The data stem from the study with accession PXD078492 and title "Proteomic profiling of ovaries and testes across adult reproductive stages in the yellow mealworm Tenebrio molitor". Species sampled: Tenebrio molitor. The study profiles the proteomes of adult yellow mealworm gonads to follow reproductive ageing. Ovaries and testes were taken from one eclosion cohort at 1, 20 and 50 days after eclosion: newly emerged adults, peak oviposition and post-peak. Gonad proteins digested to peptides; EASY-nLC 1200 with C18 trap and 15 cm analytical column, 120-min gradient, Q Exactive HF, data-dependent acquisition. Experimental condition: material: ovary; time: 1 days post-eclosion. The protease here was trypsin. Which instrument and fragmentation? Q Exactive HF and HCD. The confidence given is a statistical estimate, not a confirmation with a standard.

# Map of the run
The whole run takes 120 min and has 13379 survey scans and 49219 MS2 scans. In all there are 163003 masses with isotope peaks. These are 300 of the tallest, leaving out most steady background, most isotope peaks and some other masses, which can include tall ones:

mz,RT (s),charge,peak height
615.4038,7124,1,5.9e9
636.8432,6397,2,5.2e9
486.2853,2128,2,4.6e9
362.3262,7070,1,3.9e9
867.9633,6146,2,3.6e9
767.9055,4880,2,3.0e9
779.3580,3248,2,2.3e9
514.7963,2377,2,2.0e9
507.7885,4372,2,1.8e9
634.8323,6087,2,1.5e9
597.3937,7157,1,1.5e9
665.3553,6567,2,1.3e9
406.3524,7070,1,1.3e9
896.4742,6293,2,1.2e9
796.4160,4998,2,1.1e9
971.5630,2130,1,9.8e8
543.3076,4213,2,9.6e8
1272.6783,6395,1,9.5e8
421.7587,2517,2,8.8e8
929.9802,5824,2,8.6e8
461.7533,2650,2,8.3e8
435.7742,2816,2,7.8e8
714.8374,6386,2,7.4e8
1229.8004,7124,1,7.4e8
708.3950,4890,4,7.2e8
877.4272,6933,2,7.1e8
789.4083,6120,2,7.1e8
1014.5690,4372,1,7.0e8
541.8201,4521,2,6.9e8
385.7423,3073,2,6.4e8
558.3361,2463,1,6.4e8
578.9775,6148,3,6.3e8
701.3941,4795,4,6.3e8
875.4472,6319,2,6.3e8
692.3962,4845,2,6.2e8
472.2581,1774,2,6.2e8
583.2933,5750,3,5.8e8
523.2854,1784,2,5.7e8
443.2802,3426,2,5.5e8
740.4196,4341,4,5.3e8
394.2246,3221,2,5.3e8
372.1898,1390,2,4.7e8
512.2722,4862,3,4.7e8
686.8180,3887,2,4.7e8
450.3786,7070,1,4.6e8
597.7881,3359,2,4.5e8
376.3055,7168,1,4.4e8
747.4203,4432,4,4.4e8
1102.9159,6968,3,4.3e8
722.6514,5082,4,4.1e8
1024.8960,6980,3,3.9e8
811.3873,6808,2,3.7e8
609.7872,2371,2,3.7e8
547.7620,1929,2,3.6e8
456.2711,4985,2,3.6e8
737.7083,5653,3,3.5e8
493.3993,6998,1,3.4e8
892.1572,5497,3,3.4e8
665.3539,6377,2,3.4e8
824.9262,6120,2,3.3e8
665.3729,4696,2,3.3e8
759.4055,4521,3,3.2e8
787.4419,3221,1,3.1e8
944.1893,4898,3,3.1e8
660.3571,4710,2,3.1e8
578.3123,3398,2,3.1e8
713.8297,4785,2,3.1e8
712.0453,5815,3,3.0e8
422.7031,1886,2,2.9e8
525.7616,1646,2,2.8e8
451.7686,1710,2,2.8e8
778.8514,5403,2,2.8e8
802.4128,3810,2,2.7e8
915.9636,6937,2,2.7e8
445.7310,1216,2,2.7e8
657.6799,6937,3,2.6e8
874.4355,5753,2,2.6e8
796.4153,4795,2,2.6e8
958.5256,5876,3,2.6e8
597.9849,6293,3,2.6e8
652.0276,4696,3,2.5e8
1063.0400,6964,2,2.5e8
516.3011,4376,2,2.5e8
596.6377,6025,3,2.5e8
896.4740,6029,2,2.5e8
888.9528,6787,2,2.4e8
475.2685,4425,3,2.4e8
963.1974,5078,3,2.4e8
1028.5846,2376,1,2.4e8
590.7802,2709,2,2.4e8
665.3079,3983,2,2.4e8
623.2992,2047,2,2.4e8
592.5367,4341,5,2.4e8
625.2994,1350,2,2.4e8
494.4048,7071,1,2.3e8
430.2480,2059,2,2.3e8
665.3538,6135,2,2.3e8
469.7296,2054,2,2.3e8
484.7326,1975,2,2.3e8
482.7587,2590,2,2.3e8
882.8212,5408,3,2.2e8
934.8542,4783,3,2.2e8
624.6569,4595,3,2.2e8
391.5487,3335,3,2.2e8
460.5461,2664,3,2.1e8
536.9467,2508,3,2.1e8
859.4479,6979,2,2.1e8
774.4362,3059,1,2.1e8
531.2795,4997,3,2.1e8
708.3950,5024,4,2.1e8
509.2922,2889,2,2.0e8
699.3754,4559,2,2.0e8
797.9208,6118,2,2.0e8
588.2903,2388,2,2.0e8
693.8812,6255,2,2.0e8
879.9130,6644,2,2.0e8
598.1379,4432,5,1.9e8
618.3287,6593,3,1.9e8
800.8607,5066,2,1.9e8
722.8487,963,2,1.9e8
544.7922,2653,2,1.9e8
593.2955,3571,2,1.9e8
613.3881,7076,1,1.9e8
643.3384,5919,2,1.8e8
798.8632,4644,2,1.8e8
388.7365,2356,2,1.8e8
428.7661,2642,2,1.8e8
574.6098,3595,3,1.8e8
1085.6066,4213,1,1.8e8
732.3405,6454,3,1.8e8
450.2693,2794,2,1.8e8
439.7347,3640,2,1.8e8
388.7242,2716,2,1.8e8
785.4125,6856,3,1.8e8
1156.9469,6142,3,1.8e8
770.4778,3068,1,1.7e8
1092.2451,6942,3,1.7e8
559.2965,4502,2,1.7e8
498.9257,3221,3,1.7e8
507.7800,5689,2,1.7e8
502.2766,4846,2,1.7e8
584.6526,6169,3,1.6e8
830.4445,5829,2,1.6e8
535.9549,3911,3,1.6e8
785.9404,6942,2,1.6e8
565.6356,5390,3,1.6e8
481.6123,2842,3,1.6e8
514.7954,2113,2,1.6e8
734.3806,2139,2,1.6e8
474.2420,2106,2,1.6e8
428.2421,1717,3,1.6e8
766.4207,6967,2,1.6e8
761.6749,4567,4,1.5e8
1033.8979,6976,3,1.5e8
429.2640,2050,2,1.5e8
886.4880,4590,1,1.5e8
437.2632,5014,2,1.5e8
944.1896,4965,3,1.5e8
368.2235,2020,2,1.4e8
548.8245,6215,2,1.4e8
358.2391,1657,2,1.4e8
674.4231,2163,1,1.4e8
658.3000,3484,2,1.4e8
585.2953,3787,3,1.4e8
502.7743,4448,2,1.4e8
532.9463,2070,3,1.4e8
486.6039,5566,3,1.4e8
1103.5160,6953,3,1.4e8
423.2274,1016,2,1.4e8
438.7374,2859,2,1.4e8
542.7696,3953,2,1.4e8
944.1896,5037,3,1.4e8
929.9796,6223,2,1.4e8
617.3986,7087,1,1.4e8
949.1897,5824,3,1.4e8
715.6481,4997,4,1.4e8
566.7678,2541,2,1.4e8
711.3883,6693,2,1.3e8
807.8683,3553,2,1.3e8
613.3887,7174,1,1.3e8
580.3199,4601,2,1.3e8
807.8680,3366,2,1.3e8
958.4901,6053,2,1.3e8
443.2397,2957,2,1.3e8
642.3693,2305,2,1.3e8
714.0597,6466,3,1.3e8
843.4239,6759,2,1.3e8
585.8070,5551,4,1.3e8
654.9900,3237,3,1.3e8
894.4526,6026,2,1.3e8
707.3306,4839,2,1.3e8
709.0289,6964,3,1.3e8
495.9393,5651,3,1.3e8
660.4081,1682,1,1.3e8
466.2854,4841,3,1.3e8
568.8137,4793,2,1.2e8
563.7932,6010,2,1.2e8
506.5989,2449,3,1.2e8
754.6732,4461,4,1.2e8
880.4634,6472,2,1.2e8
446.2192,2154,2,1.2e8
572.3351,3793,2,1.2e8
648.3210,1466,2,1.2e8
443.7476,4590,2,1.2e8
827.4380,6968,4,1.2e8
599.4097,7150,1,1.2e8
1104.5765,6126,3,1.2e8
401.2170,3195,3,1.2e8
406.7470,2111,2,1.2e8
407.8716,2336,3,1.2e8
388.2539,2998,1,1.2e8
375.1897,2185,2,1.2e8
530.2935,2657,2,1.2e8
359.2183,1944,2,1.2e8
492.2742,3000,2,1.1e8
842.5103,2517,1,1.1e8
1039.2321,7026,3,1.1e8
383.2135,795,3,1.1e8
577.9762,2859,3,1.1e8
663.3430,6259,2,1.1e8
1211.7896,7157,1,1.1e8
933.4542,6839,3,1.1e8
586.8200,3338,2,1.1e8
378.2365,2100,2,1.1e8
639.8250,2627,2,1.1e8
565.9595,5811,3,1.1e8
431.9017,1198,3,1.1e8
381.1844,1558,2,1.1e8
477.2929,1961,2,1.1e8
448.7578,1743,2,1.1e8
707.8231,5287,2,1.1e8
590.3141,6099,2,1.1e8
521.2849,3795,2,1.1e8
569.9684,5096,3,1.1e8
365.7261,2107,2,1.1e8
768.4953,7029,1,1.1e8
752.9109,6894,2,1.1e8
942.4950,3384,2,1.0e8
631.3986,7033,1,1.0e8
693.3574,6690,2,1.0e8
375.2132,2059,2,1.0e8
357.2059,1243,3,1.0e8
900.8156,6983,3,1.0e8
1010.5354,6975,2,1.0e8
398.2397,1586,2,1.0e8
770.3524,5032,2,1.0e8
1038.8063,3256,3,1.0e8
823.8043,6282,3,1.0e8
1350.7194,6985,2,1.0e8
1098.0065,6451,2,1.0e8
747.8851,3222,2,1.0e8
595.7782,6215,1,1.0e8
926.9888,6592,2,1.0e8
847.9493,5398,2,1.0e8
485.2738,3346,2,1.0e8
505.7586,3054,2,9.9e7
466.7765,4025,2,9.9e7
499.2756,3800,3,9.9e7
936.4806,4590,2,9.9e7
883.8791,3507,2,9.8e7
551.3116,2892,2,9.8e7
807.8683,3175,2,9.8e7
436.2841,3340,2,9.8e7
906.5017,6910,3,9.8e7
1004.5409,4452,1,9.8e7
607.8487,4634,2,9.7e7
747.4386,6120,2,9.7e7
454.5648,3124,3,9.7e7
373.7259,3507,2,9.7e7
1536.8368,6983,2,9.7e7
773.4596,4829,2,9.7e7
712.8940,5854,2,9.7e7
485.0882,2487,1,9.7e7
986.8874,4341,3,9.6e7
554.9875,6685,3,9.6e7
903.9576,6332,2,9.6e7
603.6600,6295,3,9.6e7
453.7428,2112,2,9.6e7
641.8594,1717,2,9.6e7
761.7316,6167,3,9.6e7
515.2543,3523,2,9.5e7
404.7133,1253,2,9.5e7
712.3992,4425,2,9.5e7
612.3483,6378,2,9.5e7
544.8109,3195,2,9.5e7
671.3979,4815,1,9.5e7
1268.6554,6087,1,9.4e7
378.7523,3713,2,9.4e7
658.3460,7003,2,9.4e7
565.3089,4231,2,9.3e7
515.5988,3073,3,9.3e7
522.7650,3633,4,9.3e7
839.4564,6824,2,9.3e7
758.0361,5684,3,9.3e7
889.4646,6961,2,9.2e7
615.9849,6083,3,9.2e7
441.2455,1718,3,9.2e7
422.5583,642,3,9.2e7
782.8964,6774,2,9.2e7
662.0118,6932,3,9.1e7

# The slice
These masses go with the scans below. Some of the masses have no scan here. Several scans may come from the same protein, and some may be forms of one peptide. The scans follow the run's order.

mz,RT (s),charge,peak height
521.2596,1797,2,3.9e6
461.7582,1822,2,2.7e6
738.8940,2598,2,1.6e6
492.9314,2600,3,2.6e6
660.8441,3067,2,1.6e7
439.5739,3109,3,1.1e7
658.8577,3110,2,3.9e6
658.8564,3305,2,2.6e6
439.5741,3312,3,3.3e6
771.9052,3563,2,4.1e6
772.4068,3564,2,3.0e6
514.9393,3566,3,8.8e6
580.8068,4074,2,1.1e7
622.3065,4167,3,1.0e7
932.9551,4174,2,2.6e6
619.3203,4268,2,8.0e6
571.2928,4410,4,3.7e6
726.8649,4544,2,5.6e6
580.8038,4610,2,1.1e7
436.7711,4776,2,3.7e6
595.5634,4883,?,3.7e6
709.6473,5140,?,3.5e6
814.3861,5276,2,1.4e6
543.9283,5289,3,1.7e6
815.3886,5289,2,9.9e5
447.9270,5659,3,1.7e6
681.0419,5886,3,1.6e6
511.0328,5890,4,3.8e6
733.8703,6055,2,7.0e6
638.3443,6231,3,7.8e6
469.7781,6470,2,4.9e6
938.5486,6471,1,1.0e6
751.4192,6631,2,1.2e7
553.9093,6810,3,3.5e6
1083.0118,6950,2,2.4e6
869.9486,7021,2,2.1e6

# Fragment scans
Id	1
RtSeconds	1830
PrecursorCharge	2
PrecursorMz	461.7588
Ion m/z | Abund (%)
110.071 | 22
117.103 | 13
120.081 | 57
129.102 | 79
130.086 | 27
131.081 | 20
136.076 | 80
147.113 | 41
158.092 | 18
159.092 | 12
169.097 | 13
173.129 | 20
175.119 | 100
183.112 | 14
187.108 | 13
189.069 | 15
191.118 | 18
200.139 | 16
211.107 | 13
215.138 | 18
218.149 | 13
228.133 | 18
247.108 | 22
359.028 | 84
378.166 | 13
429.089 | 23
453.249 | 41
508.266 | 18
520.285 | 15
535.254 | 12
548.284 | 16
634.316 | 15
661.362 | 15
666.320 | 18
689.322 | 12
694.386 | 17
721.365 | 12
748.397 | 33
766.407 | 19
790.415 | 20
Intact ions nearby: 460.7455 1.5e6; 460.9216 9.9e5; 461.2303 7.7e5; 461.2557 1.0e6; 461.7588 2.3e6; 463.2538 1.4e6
Fragment assignments: 175.12 [y1 +R]; 766.41 [y6]; 520.29 [b4]; 748.40 [b6 +LD]; 158.09 [y1-NH3]; 453.25 [p-NH3^2]; 136.08 [imm(Y)]
Candidate sequences:
  RYSLLDR - 90%
Source protein: Exuperantia SAM-like domain-containing protein (GEV33_010112, A0A8J6L705)

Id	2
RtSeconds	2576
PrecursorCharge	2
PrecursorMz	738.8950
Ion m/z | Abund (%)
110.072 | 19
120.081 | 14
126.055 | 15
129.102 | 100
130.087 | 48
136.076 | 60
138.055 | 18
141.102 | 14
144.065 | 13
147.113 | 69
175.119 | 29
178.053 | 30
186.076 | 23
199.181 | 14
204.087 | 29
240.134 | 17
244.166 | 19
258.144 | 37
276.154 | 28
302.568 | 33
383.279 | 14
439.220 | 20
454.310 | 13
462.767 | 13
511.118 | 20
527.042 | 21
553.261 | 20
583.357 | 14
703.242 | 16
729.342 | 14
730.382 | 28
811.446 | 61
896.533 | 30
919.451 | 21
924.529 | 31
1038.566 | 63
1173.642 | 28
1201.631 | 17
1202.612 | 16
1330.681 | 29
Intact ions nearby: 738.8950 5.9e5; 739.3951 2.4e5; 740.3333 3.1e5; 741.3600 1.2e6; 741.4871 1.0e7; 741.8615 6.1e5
Fragment assignments: 147.11 [y1 +K]; 276.15 [y2 +E]; 439.22 [y3 +Y]; 553.26 [y4 +N]; 383.28 [b3 +RLL]; 454.31 [b4 +A]; 583.36 [b5 +E]; 811.45 [b7 +NN]; 924.53 [b8 +I]; 462.77 [b8^2]; 1038.57 [b9 +N]; 1201.63 [b10 +Y]; 1330.68 [b11 +E]; 129.10 [y1-H2O]; 130.09 [y1-NH3]; 258.14 [y2-H2O]; 896.53 [a8]; 1173.64 [a10]; 730.38 [p-NH3^2]; 136.08 [imm(Y)]
Candidate sequences:
  RLLAENNINYEK - 99%
Source protein: Exuperantia SAM-like domain-containing protein (GEV33_010112, A0A8J6L705)

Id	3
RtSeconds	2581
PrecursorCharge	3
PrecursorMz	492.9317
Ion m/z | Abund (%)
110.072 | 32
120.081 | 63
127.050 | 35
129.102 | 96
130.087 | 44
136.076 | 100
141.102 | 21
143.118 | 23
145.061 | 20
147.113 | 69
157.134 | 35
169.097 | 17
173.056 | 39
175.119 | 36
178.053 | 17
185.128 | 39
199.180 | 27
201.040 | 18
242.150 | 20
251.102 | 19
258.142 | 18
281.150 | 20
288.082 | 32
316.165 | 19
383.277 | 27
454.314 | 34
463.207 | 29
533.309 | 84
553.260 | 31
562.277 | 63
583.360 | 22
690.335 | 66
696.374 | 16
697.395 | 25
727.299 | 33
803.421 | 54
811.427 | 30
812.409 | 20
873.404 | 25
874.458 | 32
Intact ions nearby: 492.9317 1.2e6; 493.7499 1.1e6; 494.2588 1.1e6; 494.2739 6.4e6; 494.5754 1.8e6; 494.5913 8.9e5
Same neutral mass as scan 2, at another charge and at about the same time. Shared peaks include scan 2's b3, b4, b5, y1 and y4.
Fragment assignments: 147.11 [y1 +K]; 553.26 [y4 +NYE]; 383.28 [b3 +RLL]; 454.31 [b4 +A]; 583.36 [b5 +E]; 697.40 [b6 +N]; 129.10 [y1-H2O]; 130.09 [y1-NH3]; 258.14 [y2-H2O]; 136.08 [imm(Y)]
Candidate sequences:
  RLLAENNINYEK - 99%
Source protein: Exuperantia SAM-like domain-containing protein (GEV33_010112, A0A8J6L705)

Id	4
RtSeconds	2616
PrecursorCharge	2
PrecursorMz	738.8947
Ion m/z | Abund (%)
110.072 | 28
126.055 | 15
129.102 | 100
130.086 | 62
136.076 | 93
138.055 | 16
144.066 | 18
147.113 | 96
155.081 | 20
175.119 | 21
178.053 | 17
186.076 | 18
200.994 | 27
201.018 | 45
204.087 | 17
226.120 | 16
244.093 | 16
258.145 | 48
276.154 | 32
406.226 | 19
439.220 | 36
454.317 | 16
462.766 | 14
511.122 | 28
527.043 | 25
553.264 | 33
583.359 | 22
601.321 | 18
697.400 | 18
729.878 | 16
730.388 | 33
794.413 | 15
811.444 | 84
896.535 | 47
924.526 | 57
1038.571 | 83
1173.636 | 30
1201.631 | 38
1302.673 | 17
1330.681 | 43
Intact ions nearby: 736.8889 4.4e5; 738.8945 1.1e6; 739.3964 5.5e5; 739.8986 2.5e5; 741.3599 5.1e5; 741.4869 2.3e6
Same precursor as scan 2. The peaks in common include scan 2's b8^2, b9, b10, b11, y1, y2, y3 and y4.
Fragment assignments: 147.11 [y1 +K]; 276.15 [y2 +E]; 439.22 [y3 +Y]; 553.26 [y4 +N]; 454.32 [b4]; 583.36 [b5 +E]; 697.40 [b6 +N]; 811.44 [b7 +N]; 406.23 [b7^2]; 924.53 [b8 +I]; 462.77 [b8^2]; 1038.57 [b9 +N]; 1201.63 [b10 +Y]; 601.32 [b10^2]; 1330.68 [b11 +E]; 129.10 [y1-H2O]; 130.09 [y1-NH3]; 258.15 [y2-H2O]; 1302.67 [y11-H2O]; 794.41 [b7-NH3]; 896.54 [a8]; 1173.64 [a10]; 730.39 [p-NH3^2]; 244.09 [int. EN]; 136.08 [imm(Y)]
Candidate sequences:
  RLLAENNINYEK - 99%
Source protein: Exuperantia SAM-like domain-containing protein (GEV33_010112, A0A8J6L705)

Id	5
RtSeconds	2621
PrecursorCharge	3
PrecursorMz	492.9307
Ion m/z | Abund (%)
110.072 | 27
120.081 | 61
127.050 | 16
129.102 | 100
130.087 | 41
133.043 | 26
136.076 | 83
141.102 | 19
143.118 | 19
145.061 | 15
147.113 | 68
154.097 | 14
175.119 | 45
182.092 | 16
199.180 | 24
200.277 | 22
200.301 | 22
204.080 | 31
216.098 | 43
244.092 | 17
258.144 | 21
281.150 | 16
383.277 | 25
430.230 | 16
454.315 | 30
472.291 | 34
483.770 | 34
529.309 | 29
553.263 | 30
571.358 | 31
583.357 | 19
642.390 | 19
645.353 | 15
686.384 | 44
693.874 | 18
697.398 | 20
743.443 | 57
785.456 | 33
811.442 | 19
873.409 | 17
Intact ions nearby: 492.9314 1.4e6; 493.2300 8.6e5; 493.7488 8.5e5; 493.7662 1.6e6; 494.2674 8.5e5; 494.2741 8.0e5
Same precursor as scan 3. The peaks in common include scan 3's b3, b4, b5, b6, y1 and y4.
Fragment assignments: 147.11 [y1 +K]; 553.26 [y4 +NYE]; 383.28 [b3 +RLL]; 454.32 [b4 +A]; 583.36 [b5 +E]; 697.40 [b6 +N]; 811.44 [b7 +N]; 129.10 [y1-H2O]; 130.09 [y1-NH3]; 258.14 [y2-H2O]; 136.08 [imm(Y)]
Candidate sequences:
  RLLAENNINYEK - 99%
Source protein: Exuperantia SAM-like domain-containing protein (GEV33_010112, A0A8J6L705)

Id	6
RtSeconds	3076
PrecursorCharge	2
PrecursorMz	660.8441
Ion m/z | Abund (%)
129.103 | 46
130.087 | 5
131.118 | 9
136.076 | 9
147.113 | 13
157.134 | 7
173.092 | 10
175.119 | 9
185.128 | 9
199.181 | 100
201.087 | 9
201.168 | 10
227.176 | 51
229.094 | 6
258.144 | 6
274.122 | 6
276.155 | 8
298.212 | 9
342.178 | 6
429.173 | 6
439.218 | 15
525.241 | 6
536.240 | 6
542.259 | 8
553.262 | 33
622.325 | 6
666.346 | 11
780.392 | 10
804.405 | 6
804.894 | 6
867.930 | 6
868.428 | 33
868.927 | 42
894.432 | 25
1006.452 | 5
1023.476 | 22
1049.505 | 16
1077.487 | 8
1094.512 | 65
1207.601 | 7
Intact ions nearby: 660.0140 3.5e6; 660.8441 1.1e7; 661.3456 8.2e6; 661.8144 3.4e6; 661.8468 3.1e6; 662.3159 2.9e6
Relative to scan 5, the neutral mass is about 156.10 Da lighter. The peaks in common include scan 5's y1 and y4. Shifted by that mass: scan 5's b3 to 227.18 (b2 here), b4 to 298.21 (b3 here).
Fragment assignments: 147.11 [y1 +K]; 276.16 [y2 +E]; 439.22 [y3 +Y]; 553.26 [y4 +N]; 666.35 [y5 +I]; 780.39 [y6 +N]; 894.43 [y7 +N]; 1023.48 [y8 +E]; 1094.51 [y9 +A]; 1207.60 [y10 +L]; 227.18 [b2 +LL]; 298.21 [b3 +A]; 129.10 [y1-H2O]; 130.09 [y1-NH3]; 258.14 [y2-H2O]; 536.24 [y4-NH3]; 1006.45 [y8-NH3]; 1077.49 [y9-NH3]; 199.18 [a2]; 157.13 [int. LA-CO]; 173.09 [int. AE-CO]; 185.13 [int. LA]; 201.09 [int. AE]; 229.09 [int. NN]; 342.18 [int. NNI]; 429.17 [int. AENN]; 136.08 [imm(Y)]
Candidate sequences:
  LLAENNINYEK - 99%
Source protein: Exuperantia SAM-like domain-containing protein (GEV33_010112, A0A8J6L705)

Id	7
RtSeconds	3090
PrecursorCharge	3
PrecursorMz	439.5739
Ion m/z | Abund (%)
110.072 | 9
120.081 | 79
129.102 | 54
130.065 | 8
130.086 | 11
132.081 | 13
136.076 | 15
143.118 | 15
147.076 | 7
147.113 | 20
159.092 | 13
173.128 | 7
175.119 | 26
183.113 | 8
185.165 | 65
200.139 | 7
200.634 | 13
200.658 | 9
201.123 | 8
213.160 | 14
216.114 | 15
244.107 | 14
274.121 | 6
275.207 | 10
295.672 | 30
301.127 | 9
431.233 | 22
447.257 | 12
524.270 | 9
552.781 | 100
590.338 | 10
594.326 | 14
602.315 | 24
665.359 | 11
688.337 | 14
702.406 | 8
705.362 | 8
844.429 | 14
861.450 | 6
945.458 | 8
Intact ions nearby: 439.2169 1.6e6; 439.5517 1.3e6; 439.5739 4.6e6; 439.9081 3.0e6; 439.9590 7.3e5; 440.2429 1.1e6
Fragment assignments: 175.12 [y1 +R]; 590.34 [y5]; 295.67 [y5^2]; 705.36 [y6 +D]; 861.45 [y8 +GV]; 431.23 [y8^2]; 524.27 [y9^2 +W]; 552.78 [y10^2 +G]; 602.32 [y11^2 +V]; 213.16 [b2 +LV]; 688.34 [y6-NH3]; 844.43 [y8-NH3]; 185.17 [a2]; 216.11 [int. GW-CO]; 244.11 [int. GW]; 301.13 [int. GWG]; 159.09 [imm(W)]
Candidate sequences:
  LVGWGVDTTGRR - 99%
Source protein: Exuperantia SAM-like domain-containing protein (GEV33_010112, A0A8J6L705)

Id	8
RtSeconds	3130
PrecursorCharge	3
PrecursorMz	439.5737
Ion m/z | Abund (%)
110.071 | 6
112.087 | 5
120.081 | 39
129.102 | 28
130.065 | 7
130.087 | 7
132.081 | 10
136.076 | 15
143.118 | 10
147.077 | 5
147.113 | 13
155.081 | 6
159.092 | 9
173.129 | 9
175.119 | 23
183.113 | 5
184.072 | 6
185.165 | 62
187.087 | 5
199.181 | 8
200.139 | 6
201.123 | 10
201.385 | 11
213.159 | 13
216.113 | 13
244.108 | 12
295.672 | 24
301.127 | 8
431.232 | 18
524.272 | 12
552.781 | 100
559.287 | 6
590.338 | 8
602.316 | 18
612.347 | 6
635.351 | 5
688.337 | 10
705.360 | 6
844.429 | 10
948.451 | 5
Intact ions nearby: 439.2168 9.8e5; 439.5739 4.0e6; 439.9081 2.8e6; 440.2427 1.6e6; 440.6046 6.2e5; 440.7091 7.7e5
Same precursor as scan 7. Shared peaks include scan 7's y1, y5, y5^2, y6, y8^2, y9^2, y10^2 and y11^2.
Fragment assignments: 175.12 [y1 +R]; 590.34 [y5]; 295.67 [y5^2]; 705.36 [y6 +D]; 431.23 [y8^2 +GV]; 524.27 [y9^2 +W]; 552.78 [y10^2 +G]; 602.32 [y11^2 +V]; 213.16 [b2 +LV]; 612.35 [b6]; 688.34 [y6-NH3]; 844.43 [y8-NH3]; 185.17 [a2]; 216.11 [int. GW-CO]; 244.11 [int. GW]; 301.13 [int. GWG]; 112.09 [imm(R-NH3)]; 159.09 [imm(W)]
Candidate sequences:
  LVGWGVDTTGRR - 99%
Source protein: Exuperantia SAM-like domain-containing protein (GEV33_010112, A0A8J6L705)

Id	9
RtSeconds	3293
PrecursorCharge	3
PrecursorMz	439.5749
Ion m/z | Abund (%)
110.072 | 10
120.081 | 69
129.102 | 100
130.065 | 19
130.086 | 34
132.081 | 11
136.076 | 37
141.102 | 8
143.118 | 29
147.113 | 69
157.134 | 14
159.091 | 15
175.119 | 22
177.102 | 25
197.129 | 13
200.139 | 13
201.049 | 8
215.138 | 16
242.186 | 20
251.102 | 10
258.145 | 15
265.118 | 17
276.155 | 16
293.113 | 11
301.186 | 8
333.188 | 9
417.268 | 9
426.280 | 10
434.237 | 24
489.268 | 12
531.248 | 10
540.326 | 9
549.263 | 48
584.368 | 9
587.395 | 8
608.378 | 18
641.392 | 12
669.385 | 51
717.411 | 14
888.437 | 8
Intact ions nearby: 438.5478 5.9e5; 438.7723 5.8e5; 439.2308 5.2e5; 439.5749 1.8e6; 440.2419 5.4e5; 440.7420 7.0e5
Fragment assignments: 175.12 [y1 +R]; 333.19 [y3 +TG]; 434.24 [y4 +T]; 549.26 [y5 +D]; 426.28 [b4]; 669.39 [b6 +WG]; 531.25 [y5-H2O]; 641.39 [a6]; 159.09 [imm(W)]
Candidate sequences:
  RLVGWGVDTTGR - 99%
Source protein: Exuperantia SAM-like domain-containing protein (GEV33_010112, A0A8J6L705)

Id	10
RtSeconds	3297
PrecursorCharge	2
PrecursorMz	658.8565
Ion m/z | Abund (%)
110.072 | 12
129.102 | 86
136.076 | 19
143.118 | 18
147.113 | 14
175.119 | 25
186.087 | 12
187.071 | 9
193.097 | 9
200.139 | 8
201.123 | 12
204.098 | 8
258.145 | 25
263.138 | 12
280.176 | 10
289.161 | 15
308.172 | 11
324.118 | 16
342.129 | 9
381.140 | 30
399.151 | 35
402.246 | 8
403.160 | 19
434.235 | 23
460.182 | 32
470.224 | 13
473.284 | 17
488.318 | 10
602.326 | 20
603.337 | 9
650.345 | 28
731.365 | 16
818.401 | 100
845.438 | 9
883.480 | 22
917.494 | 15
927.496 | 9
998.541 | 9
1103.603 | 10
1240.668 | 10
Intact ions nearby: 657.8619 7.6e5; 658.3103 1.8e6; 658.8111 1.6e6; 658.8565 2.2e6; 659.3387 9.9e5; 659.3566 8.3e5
Fragment assignments: 175.12 [y1 +R]; 434.24 [y4 +TTG]; 883.48 [b8]; 650.35 [p-NH3^2]
Candidate sequences:
  RLVGWGVDTTGR - 55%
Source protein: Exuperantia SAM-like domain-containing protein (GEV33_010112, A0A8J6L705), if the peptide is right

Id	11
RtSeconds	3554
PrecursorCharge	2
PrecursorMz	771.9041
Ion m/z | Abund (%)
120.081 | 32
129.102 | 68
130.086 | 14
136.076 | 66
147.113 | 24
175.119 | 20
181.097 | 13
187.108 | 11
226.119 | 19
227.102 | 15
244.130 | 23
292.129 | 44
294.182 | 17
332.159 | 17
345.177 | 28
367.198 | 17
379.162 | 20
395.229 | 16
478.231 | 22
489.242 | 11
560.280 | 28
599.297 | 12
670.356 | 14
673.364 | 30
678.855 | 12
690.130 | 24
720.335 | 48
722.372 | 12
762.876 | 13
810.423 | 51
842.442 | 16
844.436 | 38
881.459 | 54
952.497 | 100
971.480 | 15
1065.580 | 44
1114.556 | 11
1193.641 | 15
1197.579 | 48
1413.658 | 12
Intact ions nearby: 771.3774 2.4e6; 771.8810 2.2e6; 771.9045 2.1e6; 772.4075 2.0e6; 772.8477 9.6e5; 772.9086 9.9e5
Fragment assignments: 175.12 [y1 +R]; 489.24 [y4 +QGE]; 560.28 [y5 +A]; 673.36 [y6 +L]; 810.42 [y7 +H]; 881.46 [y8 +A]; 952.50 [y9 +A]; 1065.58 [y10 +I]; 1193.64 [y11 +Q]; 678.86 [y12^2 +Y]; 722.37 [y13^2 +S]; 187.11 [b2 +VS]; 478.23 [b4 +YQ]; 332.16 [b3-H2O]; 292.13 [int. YQ]; 379.16 [int. SYQ]; 136.08 [imm(Y)]
Candidate sequences:
  VSYQIAAHLAQGER - 99%
Source protein: Exuperantia SAM-like domain-containing protein (GEV33_010112, A0A8J6L705)
Probable second peptide in the scan: KDTPEETAFQTFK, 2+, precursor 771.38. Ions: 147.11 [y1]; 244.13 [b2]; 294.18 [y2]; 345.18 [b3]; 395.23 [y3]; 670.36 [y5]; 842.44 [y7]; 971.48 [y8]; 1197.58 [y10]; 1413.66 [y12]

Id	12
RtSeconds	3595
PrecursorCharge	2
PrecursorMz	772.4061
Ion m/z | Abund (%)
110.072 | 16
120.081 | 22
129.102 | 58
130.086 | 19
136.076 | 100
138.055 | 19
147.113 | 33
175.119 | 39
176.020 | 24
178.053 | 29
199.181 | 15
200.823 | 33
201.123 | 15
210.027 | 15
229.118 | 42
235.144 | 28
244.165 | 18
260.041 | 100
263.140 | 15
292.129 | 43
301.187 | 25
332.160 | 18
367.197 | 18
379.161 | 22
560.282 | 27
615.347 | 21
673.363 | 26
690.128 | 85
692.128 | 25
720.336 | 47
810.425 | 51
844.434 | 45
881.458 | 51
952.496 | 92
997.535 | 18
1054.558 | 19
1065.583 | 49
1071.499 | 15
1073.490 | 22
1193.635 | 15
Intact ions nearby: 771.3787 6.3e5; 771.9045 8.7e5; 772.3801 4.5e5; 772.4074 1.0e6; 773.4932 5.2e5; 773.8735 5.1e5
Fragment assignments: 175.12 [y1 +R]; 560.28 [y5]; 673.36 [y6 +L]; 810.43 [y7 +H]; 881.46 [y8 +A]; 952.50 [y9 +A]; 1065.58 [y10 +I]; 1193.64 [y11 +Q]; 1054.56 [b10]; 332.16 [b3-H2O]; 379.16 [int. SYQ]; 110.07 [imm(H)]; 136.08 [imm(Y)]
Candidate sequences:
  VSYQIAAHLAQGER selected as M+1 - 99%
Source protein: Exuperantia SAM-like domain-containing protein (GEV33_010112, A0A8J6L705)

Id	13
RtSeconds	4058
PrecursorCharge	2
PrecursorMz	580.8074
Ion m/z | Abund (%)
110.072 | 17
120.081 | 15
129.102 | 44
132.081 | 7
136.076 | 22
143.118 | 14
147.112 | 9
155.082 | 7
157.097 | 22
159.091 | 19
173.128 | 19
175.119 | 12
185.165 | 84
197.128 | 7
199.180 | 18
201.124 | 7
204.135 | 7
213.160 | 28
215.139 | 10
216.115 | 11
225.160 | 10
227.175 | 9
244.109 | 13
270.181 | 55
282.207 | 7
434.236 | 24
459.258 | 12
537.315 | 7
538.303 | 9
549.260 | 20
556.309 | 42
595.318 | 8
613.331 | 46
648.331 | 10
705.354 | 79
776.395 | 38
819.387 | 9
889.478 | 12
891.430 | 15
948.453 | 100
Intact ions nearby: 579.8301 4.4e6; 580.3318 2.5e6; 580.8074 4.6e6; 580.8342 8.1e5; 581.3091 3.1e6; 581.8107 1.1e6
Relative to scan 8, this peptide measures about 156.10 Da lighter. Shared peaks include scan 8's b2 and y1. Moved by the same mass: scan 8's y5 to 434.24 (y4 here), y6 to 549.26 (y5 here).
Fragment assignments: 175.12 [y1 +R]; 434.24 [y4 +TTG]; 549.26 [y5 +D]; 648.33 [y6 +V]; 705.35 [y7 +G]; 891.43 [y8 +W]; 948.45 [y9 +G]; 213.16 [b2 +LV]; 270.18 [b3 +G]; 185.17 [a2]; 129.10 [int. VG-CO]; 157.10 [int. VG]; 216.12 [int. GW-CO]; 244.11 [int. GW]; 159.09 [imm(W)]
Candidate sequences:
  LVGWGVDTTGR - 99%
Source protein: Exuperantia SAM-like domain-containing protein (GEV33_010112, A0A8J6L705)

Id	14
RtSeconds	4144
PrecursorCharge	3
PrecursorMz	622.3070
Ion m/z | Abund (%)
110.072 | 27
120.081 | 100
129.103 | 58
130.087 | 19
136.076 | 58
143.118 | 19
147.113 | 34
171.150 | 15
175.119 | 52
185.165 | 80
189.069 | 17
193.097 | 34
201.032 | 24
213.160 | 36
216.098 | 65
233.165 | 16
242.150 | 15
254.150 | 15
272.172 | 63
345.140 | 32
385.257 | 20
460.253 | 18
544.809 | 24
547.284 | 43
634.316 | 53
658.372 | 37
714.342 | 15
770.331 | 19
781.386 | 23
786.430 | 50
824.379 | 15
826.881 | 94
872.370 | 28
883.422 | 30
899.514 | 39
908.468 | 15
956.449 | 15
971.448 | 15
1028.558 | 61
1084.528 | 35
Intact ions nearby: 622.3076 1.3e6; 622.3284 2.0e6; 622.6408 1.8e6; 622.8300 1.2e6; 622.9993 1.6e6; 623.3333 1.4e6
Fragment assignments: 175.12 [y1 +R]; 460.25 [y4 +AVD]; 547.28 [y5 +S]; 634.32 [y6 +S]; 781.39 [y7 +F]; 770.33 [y13^2]; 826.88 [y14^2 +L]; 883.42 [y15^2 +L]; 213.16 [b2 +VL]; 1084.53 [b9]; 185.17 [a2]; 120.08 [imm(F)]
Candidate sequences:
  VLLNREDEDFSSAVDR - 99%
Source protein: Exuperantia SAM-like domain-containing protein (GEV33_010112, A0A8J6L705)

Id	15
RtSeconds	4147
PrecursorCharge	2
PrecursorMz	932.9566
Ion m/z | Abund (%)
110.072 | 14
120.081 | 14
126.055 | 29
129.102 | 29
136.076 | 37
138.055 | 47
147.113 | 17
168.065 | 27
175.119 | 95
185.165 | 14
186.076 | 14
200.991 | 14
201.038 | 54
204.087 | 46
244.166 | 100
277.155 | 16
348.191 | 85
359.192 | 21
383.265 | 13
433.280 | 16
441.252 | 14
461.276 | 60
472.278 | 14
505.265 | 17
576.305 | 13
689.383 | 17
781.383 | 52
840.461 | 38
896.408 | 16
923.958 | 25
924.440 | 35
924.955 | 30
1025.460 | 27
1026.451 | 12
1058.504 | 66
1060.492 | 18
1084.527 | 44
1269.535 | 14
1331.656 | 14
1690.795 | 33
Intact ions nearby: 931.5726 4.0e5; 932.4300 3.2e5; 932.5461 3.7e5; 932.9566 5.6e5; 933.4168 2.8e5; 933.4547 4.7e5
The same neutral mass as scan 14, in a different charge state and at about the same time. The peaks in common include scan 14's b9, y1 and y7.
Fragment assignments: 175.12 [y1 +R]; 781.38 [y7]; 896.41 [y8 +D]; 1025.46 [y9 +E]; 1269.54 [y11 +ED]; 840.46 [b7]; 1084.53 [b9 +ED]; 1690.80 [b15]; 185.17 [a2]; 923.96 [p-H2O^2]; 924.44 [p-NH3^2]; 120.08 [imm(F)]
Candidate sequences:
  VLLNREDEDFSSAVDR - 90%
Source protein: Exuperantia SAM-like domain-containing protein (GEV33_010112, A0A8J6L705)

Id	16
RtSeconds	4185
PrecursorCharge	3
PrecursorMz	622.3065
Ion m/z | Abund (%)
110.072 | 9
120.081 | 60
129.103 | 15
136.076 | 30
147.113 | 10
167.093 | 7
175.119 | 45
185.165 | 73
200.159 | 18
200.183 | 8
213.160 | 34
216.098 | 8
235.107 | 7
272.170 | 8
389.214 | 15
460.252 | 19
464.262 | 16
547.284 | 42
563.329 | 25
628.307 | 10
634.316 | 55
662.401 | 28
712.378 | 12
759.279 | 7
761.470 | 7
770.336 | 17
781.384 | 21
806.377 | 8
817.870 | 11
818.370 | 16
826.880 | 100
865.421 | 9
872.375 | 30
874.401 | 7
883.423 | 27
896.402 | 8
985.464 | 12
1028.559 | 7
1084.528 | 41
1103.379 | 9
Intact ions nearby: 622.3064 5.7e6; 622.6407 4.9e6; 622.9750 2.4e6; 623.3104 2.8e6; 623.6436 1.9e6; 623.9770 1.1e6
The same neutral mass as scan 15, in a different charge state. The peaks in common include scan 15's b9, y1 and y7.
Fragment assignments: 175.12 [y1 +R]; 389.21 [y3 +VD]; 460.25 [y4 +A]; 547.28 [y5 +S]; 634.32 [y6 +S]; 781.38 [y7 +F]; 770.34 [y13^2]; 826.88 [y14^2 +L]; 883.42 [y15^2 +L]; 213.16 [b2 +VL]; 1084.53 [b9]; 817.87 [y14-H2O^2]; 818.37 [y14-NH3^2]; 185.17 [a2]; 235.11 [int. FS]; 120.08 [imm(F)]
Candidate sequences:
  VLLNREDEDFSSAVDR - 99%
Source protein: Exuperantia SAM-like domain-containing protein (GEV33_010112, A0A8J6L705)

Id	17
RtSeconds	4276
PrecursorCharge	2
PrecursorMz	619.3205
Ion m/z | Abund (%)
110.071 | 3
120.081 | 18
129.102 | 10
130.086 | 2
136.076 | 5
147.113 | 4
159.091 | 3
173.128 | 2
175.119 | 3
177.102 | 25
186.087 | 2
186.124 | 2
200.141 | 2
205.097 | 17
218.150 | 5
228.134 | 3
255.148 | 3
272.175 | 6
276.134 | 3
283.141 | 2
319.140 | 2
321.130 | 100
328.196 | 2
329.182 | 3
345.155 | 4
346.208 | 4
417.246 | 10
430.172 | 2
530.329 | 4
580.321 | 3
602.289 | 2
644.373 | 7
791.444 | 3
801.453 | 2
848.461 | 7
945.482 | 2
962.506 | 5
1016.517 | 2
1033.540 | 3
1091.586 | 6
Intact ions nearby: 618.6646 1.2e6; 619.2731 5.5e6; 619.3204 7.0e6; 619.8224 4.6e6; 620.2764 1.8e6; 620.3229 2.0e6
Fragment assignments: 147.11 [y1 +K]; 218.15 [y2 +A]; 346.21 [y3 +Q]; 417.25 [y4 +A]; 530.33 [y5 +I]; 644.37 [y6 +N]; 791.44 [y7 +F]; 848.46 [y8 +G]; 962.51 [y9 +N]; 1033.54 [y10 +A]; 205.10 [b2 +GF]; 276.13 [b3 +A]; 129.10 [y1-H2O]; 130.09 [y1-NH3]; 200.14 [y2-H2O]; 328.20 [y3-H2O]; 329.18 [y3-NH3]; 945.48 [y9-NH3]; 1016.52 [y10-NH3]; 430.17 [b5-NH3]; 177.10 [a2]; 186.09 [int. AN]; 228.13 [int. NI]; 319.14 [int. NGF]; 120.08 [imm(F)]
Candidate sequences:
  GFANGFNIAQAK - 99%
Source protein: Exuperantia SAM-like domain-containing protein (GEV33_010112, A0A8J6L705)

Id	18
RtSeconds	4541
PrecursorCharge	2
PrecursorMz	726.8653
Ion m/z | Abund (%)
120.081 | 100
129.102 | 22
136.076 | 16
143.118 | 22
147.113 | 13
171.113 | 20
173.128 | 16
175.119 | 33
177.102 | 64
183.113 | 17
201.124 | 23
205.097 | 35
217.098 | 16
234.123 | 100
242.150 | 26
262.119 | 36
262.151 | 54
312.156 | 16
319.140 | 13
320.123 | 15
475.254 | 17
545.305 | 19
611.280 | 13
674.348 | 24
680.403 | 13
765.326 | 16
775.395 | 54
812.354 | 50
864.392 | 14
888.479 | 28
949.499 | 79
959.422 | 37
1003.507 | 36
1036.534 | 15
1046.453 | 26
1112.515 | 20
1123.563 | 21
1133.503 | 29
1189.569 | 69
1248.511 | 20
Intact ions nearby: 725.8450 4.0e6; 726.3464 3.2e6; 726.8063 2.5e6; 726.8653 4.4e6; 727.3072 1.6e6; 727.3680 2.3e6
Fragment assignments: 147.11 [y1 +K]; 680.40 [y6]; 949.50 [y9 +PGD]; 475.25 [y9^2]; 1036.53 [y10 +S]; 1123.56 [y11 +S]; 201.12 [b2 +IS]; 129.10 [y1-H2O]; 183.11 [b2-H2O]; 312.16 [b3-H2O]; 173.13 [a2]; 320.12 [int. GDF]; 120.08 [imm(F)]
Candidate sequences:
  ISESSPGDFSLSVK - 90%
Source protein: Uncharacterized protein (GEV33_009564, A0A8J6HER0)
Probable second peptide in the scan: NFGEDLTEEQLR, 2+, precursor 725.85. Ions: 175.12 [y1]; 262.12 [b2]; 319.14 [b3]; 545.31 [y4]; 674.35 [y5]; 775.40 [y6]; 888.48 [y7]; 1003.51 [y8]; 1189.57 [y10]

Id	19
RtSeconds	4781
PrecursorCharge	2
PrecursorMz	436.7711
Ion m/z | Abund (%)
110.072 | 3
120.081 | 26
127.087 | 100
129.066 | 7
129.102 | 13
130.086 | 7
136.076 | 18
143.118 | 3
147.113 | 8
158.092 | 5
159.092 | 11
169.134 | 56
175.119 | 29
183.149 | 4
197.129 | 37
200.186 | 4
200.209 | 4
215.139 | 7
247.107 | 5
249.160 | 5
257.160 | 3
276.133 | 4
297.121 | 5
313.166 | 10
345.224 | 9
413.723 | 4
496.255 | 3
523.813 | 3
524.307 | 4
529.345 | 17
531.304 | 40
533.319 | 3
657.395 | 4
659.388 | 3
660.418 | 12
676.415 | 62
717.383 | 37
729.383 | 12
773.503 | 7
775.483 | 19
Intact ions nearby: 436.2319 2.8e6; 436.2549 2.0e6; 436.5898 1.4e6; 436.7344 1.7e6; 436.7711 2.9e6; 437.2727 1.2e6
Fragment assignments: 175.12 [y1 +R]; 529.35 [y5]; 676.42 [y6 +F]; 775.48 [y7 +V]; 197.13 [b2 +PV]; 158.09 [y1-NH3]; 659.39 [y6-NH3]; 169.13 [a2]; 129.07 [int. GA]; 276.13 [int. FGA]; 120.08 [imm(F)]
Candidate sequences:
  PVFGALLR - 98%
Source protein: Exuperantia SAM-like domain-containing protein (GEV33_010112, A0A8J6L705)

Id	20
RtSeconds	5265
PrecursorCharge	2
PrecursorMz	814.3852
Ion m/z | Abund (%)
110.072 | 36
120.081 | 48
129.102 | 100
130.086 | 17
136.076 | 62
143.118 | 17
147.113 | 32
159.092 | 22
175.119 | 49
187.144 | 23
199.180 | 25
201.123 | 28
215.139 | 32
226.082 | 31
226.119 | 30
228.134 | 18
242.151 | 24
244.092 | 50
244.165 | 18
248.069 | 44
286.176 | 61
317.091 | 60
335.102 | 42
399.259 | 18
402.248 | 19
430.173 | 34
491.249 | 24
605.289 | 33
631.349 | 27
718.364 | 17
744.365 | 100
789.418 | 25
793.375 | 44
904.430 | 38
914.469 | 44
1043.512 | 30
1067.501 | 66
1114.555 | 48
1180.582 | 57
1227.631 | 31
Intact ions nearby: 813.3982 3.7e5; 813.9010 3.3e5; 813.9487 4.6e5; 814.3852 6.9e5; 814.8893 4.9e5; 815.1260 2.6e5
Fragment assignments: 147.11 [y1 +K]; 491.25 [y4 +TQD]; 605.29 [y5 +N]; 718.36 [y6 +L]; 789.42 [y7 +A]; 904.43 [y8 +D]; 1067.50 [y9 +Y]; 1180.58 [y10 +L]; 248.07 [b2 +SC[Carbamidomethyl]]; 335.10 [b3 +S]; 129.10 [y1-H2O]; 130.09 [y1-NH3]; 317.09 [b3-H2O]; 430.17 [b4-H2O]; 136.08 [imm(Y)]
Candidate sequences:
  SC[Carbamidomethyl]SILYDALNTQDK - 99%
Source protein: CLIP domain-containing serine protease (A0A8F2IEZ8)

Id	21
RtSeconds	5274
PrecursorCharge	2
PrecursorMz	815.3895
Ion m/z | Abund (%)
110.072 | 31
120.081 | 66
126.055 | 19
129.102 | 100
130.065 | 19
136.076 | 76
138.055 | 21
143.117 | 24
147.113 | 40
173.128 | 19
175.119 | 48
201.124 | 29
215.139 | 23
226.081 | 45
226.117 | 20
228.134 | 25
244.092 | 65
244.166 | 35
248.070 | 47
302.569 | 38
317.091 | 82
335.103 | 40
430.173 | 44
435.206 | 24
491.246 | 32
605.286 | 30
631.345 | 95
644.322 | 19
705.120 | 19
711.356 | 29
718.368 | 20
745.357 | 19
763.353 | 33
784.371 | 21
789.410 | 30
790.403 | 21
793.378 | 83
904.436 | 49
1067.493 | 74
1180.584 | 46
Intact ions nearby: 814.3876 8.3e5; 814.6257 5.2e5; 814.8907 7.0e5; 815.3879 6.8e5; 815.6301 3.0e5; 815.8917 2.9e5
Fragment assignments: 147.11 [y1 +K]; 491.25 [y4 +TQD]; 605.29 [y5 +N]; 718.37 [y6 +L]; 789.41 [y7 +A]; 904.44 [y8 +D]; 1067.49 [y9 +Y]; 1180.58 [y10 +L]; 248.07 [b2 +SC[Carbamidomethyl]]; 335.10 [b3 +S]; 129.10 [y1-H2O]; 317.09 [b3-H2O]; 430.17 [b4-H2O]; 136.08 [imm(Y)]
Candidate sequences:
  SC[Carbamidomethyl]SILYDALNTQDK selected as M+2 - 99%
Source protein: CLIP domain-containing serine protease (A0A8F2IEZ8)

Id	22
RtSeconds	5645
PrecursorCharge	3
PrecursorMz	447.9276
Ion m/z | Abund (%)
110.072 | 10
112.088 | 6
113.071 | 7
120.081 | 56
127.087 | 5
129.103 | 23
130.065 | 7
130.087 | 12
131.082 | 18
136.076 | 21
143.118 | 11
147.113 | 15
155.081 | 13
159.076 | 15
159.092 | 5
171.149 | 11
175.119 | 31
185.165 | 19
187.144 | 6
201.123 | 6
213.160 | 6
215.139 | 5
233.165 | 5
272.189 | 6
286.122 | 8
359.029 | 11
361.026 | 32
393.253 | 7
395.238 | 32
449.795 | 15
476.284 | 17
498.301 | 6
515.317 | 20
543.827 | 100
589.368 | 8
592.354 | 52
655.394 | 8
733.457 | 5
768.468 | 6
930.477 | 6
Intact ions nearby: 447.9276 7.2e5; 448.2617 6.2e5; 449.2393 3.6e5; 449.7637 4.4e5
Fragment assignments: 175.12 [y1 +R]; 272.19 [y4^2 +VLR]; 393.25 [y6^2 +LE]; 449.80 [y7^2 +L]; 515.32 [y8^2 +M]; 543.83 [y9^2 +G]; 592.35 [y10^2 +P]; 395.24 [y10^3]; 159.08 [b2 +AS]; 655.39 [y5-NH3]; 768.47 [y6-NH3]; 131.08 [a2]; 127.09 [int. PG-CO]; 155.08 [int. PG]; 185.17 [int. VL-CO]; 213.16 [int. VL]; 286.12 [int. PGM]; 498.30 [int. EVLR]; 112.09 [imm(R-NH3)]
Candidate sequences:
  ASPGMLLEVLRR - 99%
Source protein: Exuperantia SAM-like domain-containing protein (GEV33_010112, A0A8J6L705)

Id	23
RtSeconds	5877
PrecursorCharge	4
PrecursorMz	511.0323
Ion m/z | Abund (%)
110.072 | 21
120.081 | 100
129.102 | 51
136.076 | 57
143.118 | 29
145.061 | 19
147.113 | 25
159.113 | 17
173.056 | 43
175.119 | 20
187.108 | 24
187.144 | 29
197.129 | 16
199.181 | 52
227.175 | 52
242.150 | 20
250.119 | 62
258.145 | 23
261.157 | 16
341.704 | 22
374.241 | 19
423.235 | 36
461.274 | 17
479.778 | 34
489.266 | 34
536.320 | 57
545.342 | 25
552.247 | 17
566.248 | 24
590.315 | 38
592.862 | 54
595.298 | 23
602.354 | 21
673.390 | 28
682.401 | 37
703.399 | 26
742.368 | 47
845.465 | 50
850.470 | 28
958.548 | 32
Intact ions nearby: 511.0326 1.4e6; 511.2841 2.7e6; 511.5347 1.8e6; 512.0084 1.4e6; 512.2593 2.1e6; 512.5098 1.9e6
Fragment assignments: 147.11 [y1 +K]; 545.34 [y4 +EIR]; 682.40 [y5 +H]; 341.70 [y5^2]; 845.47 [y6 +Y]; 423.24 [y6^2]; 958.55 [y7 +I]; 479.78 [y7^2]; 536.32 [y8^2 +L]; 592.86 [y9^2 +I]; 242.15 [b2 +IQ]; 129.10 [y1-H2O]; 110.07 [imm(H)]; 136.08 [imm(Y)]
Candidate sequences:
  IQGDASDGIILIYHEIRK - 90%
Source protein: Exuperantia SAM-like domain-containing protein (GEV33_010112, A0A8J6L705)
Probable second peptide in the scan: DKNDWHTSFLQALDVQK, 4+, precursor 512.01. Ions: 374.24 [y3]; 489.27 [y4]; 602.35 [y5]; 673.39 [y6]

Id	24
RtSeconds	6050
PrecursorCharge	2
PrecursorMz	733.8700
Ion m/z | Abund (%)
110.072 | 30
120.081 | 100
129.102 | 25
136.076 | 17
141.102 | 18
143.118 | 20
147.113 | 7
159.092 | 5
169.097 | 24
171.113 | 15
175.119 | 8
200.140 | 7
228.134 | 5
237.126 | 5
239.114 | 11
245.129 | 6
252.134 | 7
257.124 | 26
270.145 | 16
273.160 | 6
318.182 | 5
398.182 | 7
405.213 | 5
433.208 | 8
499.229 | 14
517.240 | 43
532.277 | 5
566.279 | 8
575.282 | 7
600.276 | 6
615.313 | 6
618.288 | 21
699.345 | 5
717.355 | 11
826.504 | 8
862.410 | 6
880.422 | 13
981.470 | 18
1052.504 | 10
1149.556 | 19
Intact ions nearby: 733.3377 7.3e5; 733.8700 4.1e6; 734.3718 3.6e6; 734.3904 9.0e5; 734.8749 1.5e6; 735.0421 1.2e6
Fragment assignments: 257.12 [y2 +HT]; 517.24 [y4 +PY]; 618.29 [y5 +T]; 717.36 [y6 +V]; 880.42 [y7 +Y]; 981.47 [y8 +T]; 1052.50 [y9 +A]; 1149.56 [y10 +P]; 575.28 [y10^2]; 171.11 [b2 +GL]; 318.18 [b3 +F]; 239.11 [y2-H2O]; 499.23 [y4-H2O]; 600.28 [y5-H2O]; 699.35 [y6-H2O]; 862.41 [y7-H2O]; 566.28 [y10-H2O^2]; 143.12 [a2]; 141.10 [int. PA-CO]; 169.10 [int. PA]; 245.13 [int. FP]; 252.13 [int. PAT-H2O]; 270.15 [int. PAT]; 398.18 [int. PYH]; 433.21 [int. PATY]; 532.28 [int. PATYV]; 110.07 [imm(H)]; 120.08 [imm(F)]; 136.08 [imm(Y)]
Candidate sequences:
  GLFPATYVTPYHT - 99%
Source protein: Uncharacterized protein (GEV33_009564, A0A8J6HER0)

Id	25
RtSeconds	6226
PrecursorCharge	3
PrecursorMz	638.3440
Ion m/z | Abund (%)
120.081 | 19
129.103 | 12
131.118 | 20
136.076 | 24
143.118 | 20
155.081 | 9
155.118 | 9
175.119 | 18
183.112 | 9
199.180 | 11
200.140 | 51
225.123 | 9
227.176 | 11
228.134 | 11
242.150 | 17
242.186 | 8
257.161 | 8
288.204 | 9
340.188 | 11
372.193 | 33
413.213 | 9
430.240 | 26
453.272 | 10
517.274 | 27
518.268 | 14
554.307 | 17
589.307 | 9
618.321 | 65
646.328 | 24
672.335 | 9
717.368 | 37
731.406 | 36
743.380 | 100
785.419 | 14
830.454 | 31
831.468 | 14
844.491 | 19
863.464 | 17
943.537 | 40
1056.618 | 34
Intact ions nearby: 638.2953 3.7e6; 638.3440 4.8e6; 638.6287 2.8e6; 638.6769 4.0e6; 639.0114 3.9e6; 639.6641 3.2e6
Relative to scan 23, the neutral mass is about 128.09 Da lighter. The peaks in common include scan 23's b2. Shifted by that mass: that scan's y5 to 554.31 (y4 here), y6 to 717.37 (y5 here), y7 to 830.45 (y6 here).
Fragment assignments: 175.12 [y1 +R]; 288.20 [y2 +I]; 554.31 [y4 +HE]; 717.37 [y5 +Y]; 830.45 [y6 +I]; 943.54 [y7 +L]; 1056.62 [y8 +I]; 242.15 [b2 +IQ]; 225.12 [b2-NH3]; 136.08 [imm(Y)]
Candidate sequences:
  IQGDASDGIILIYHEIR - 99%
Source protein: Exuperantia SAM-like domain-containing protein (GEV33_010112, A0A8J6L705)

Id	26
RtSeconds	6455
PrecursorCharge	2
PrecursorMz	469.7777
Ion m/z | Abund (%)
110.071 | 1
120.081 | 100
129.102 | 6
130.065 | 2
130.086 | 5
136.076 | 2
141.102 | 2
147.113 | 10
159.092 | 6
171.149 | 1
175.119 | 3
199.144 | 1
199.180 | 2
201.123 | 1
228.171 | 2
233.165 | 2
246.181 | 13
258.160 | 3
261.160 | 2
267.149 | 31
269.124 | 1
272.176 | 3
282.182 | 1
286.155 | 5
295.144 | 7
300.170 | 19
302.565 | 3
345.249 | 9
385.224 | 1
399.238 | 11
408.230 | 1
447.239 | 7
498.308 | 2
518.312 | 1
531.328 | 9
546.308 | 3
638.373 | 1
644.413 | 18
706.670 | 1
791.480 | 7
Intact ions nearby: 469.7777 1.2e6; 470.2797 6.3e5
Fragment assignments: 147.11 [y1 +K]; 246.18 [y2 +V]; 345.25 [y3 +V]; 531.33 [y4 +W]; 644.41 [y5 +L]; 791.48 [y6 +F]; 295.14 [b2 +FF]; 408.23 [b3 +L]; 129.10 [y1-H2O]; 130.09 [y1-NH3]; 228.17 [y2-H2O]; 267.15 [a2]; 171.15 [int. VV-CO]; 199.14 [int. VV]; 233.17 [int. FL-CO]; 258.16 [int. WV-CO]; 261.16 [int. FL]; 272.18 [int. LW-CO]; 286.16 [int. WV]; 300.17 [int. LW]; 385.22 [int. WVV]; 399.24 [int. LWV]; 447.24 [int. FLW]; 498.31 [int. LWVV]; 546.31 [int. FLWV]; 120.08 [imm(F)]; 159.09 [imm(W)]
Candidate sequences:
  FFLWVVK - 99%
Source protein: Uncharacterized protein (GEV33_009564, A0A8J6HER0)

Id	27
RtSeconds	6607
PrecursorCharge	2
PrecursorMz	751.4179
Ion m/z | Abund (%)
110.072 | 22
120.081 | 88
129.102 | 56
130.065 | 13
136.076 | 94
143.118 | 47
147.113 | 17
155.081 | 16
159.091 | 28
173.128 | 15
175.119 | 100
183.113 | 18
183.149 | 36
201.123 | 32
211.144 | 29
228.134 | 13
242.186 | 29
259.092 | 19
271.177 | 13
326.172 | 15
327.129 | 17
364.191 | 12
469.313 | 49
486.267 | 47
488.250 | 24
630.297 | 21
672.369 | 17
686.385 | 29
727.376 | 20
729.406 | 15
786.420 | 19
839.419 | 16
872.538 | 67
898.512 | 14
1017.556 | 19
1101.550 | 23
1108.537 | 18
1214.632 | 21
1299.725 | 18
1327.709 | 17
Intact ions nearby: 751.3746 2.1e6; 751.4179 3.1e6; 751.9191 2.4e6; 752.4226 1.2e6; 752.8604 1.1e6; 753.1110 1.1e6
Fragment assignments: 175.12 [y1 +R]; 872.54 [y8]; 327.13 [b3 +[Gln->pyro-Glu]-QNT]; 630.30 [b5 +FR]; 1101.55 [b10]; 1214.63 [b11 +L]; 1327.71 [b12 +L]; 271.18 [y2-NH3]; 1299.73 [a12]; 120.08 [imm(F)]
Candidate sequences:
  [Gln->pyro-Glu]-QNTFRPVFGALLR - 90%
Source protein: Exuperantia SAM-like domain-containing protein (GEV33_010112, A0A8J6L705)

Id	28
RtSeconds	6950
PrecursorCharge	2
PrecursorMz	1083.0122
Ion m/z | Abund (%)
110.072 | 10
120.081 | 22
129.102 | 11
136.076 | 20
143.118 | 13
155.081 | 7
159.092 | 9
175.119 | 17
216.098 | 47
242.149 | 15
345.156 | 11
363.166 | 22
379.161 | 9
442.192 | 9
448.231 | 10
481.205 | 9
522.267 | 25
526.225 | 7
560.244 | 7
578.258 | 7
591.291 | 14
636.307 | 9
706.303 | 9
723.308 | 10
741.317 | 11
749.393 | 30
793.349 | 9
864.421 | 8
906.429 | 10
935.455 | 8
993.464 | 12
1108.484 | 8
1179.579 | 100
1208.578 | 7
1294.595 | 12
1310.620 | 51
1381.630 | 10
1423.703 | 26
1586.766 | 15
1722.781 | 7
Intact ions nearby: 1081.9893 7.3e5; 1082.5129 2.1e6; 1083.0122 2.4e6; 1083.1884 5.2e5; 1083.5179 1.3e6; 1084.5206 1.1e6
Fragment assignments: 175.12 [y1 +R]; 522.27 [y4 +PSY]; 636.31 [y5 +N]; 749.39 [y6 +L]; 864.42 [y7 +D]; 935.46 [y8 +A]; 1179.58 [y10 +PF]; 1310.62 [y11 +M]; 1423.70 [y12 +I]; 1586.77 [y13 +Y]; 216.10 [b2 +SQ]; 363.17 [b3 +F]; 578.26 [b5 +SQ]; 741.32 [b6 +Y]; 345.16 [b3-H2O]; 560.24 [b5-H2O]; 723.31 [b6-H2O]; 1722.78 [b15-NH3]; 379.16 [int. SQY]; 120.08 [imm(F)]; 136.08 [imm(Y)]
Candidate sequences:
  SQFSQYIMPFADLNPSYR selected as M+1 - 99%
Source protein: Exuperantia SAM-like domain-containing protein (GEV33_010112, A0A8J6L705)

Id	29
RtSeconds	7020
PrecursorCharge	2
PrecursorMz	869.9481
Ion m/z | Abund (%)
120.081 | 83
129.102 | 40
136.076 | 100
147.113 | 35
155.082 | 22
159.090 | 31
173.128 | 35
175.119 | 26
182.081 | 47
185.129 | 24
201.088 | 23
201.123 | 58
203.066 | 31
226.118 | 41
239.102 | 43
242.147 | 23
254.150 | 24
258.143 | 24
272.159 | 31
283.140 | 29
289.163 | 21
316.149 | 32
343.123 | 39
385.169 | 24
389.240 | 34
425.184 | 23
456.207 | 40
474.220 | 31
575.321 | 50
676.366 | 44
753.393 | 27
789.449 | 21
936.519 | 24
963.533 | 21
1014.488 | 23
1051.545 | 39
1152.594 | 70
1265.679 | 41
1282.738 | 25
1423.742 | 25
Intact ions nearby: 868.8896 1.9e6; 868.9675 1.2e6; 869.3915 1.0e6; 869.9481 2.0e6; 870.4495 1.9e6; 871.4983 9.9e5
Fragment assignments: 147.11 [y1 +K]; 389.24 [y3 +LE]; 575.32 [y4 +W]; 676.37 [y5 +T]; 789.45 [y6 +L]; 936.52 [y7 +F]; 1051.55 [y8 +D]; 1152.59 [y9 +T]; 1265.68 [y10 +L]; 1423.74 [y12 +SA]; 203.07 [b2 +SD]; 316.15 [b3 +I]; 474.22 [b5 +SA]; 129.10 [y1-H2O]; 258.14 [y2-H2O]; 385.17 [b4-H2O]; 456.21 [b5-H2O]; 173.13 [int. IS-CO]; 185.13 [int. AL]; 201.12 [int. IS]; 254.15 [int. ISA-H2O]; 272.16 [int. ISA]; 120.08 [imm(F)]; 159.09 [imm(W)]
Candidate sequences:
  SDISALTDFLTWLEK - 99%
Source protein: Exuperantia SAM-like domain-containing protein (GEV33_010112, A0A8J6L705)

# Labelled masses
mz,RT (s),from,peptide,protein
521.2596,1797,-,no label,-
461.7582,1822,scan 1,RYSLLDR,Exuperantia SAM-like domain-containing protein (A0A8J6L705)
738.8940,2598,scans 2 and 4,RLLAENNINYEK,Exuperantia SAM-like domain-containing protein (A0A8J6L705)
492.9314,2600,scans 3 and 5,RLLAENNINYEK,Exuperantia SAM-like domain-containing protein (A0A8J6L705)
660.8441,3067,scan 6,LLAENNINYEK,Exuperantia SAM-like domain-containing protein (A0A8J6L705)
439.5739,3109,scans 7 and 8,LVGWGVDTTGRR,Exuperantia SAM-like domain-containing protein (A0A8J6L705)
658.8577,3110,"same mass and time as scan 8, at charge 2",LVGWGVDTTGRR,Exuperantia SAM-like domain-containing protein (A0A8J6L705)
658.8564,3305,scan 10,RLVGWGVDTTGR (uncertain),"Exuperantia SAM-like domain-containing protein (A0A8J6L705), if the peptide is right"
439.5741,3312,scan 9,RLVGWGVDTTGR,Exuperantia SAM-like domain-containing protein (A0A8J6L705)
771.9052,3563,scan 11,VSYQIAAHLAQGER,Exuperantia SAM-like domain-containing protein (A0A8J6L705)
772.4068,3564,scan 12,VSYQIAAHLAQGER selected as M+1,Exuperantia SAM-like domain-containing protein (A0A8J6L705)
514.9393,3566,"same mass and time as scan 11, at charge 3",VSYQIAAHLAQGER,Exuperantia SAM-like domain-containing protein (A0A8J6L705)
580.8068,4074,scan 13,LVGWGVDTTGR,Exuperantia SAM-like domain-containing protein (A0A8J6L705)
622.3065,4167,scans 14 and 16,VLLNREDEDFSSAVDR,Exuperantia SAM-like domain-containing protein (A0A8J6L705)
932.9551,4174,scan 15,VLLNREDEDFSSAVDR,Exuperantia SAM-like domain-containing protein (A0A8J6L705)
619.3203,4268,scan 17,GFANGFNIAQAK,Exuperantia SAM-like domain-containing protein (A0A8J6L705)
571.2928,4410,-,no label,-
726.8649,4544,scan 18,ISESSPGDFSLSVK,Uncharacterized protein (A0A8J6HER0)
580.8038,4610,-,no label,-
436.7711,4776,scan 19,PVFGALLR,Exuperantia SAM-like domain-containing protein (A0A8J6L705)
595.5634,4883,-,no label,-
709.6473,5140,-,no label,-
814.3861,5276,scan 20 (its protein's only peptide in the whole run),SC[Carbamidomethyl]SILYDALNTQDK,CLIP domain-containing serine protease (A0A8F2IEZ8) (rests on one peptide)
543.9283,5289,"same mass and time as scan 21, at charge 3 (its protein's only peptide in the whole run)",SC[Carbamidomethyl]SILYDALNTQDK selected as M+2,CLIP domain-containing serine protease (A0A8F2IEZ8) (rests on one peptide)
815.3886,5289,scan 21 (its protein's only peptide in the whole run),SC[Carbamidomethyl]SILYDALNTQDK selected as M+2,CLIP domain-containing serine protease (A0A8F2IEZ8) (rests on one peptide)
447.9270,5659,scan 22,ASPGMLLEVLRR,Exuperantia SAM-like domain-containing protein (A0A8J6L705)
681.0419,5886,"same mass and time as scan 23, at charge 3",IQGDASDGIILIYHEIRK,Exuperantia SAM-like domain-containing protein (A0A8J6L705)
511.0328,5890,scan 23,IQGDASDGIILIYHEIRK,Exuperantia SAM-like domain-containing protein (A0A8J6L705)
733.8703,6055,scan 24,GLFPATYVTPYHT,Uncharacterized protein (A0A8J6HER0)
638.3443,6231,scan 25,IQGDASDGIILIYHEIR,Exuperantia SAM-like domain-containing protein (A0A8J6L705)
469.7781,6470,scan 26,FFLWVVK,Uncharacterized protein (A0A8J6HER0)
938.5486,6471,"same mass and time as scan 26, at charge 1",FFLWVVK,Uncharacterized protein (A0A8J6HER0)
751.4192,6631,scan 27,[Gln->pyro-Glu]-QNTFRPVFGALLR,Exuperantia SAM-like domain-containing protein (A0A8J6L705)
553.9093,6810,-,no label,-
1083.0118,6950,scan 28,SQFSQYIMPFADLNPSYR selected as M+1,Exuperantia SAM-like domain-containing protein (A0A8J6L705)
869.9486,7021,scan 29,SDISALTDFLTWLEK,Exuperantia SAM-like domain-containing protein (A0A8J6L705)

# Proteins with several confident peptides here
- Scans 1, 2, 3, 4, 5, 6, 7, 8, 9, 11, 12, 13, 14, 15, 16, 17, 19, 22, 23, 25, 27, 28 and 29: 16 peptides of Exuperantia SAM-like domain-containing protein (GEV33_010112, A0A8J6L705). These scans cover residues 32-44, 59-76, 105-155, 162-173, 189-204, 207-220, 264-276 and 290-301 of its 443 residues. Scan 10 may belong here too.
- Scans 18, 24 and 26: 3 peptides of Uncharacterized protein (GEV33_009564, A0A8J6HER0). These scans cover residues 86-99, 117-123 and 199-211 of its 211 residues.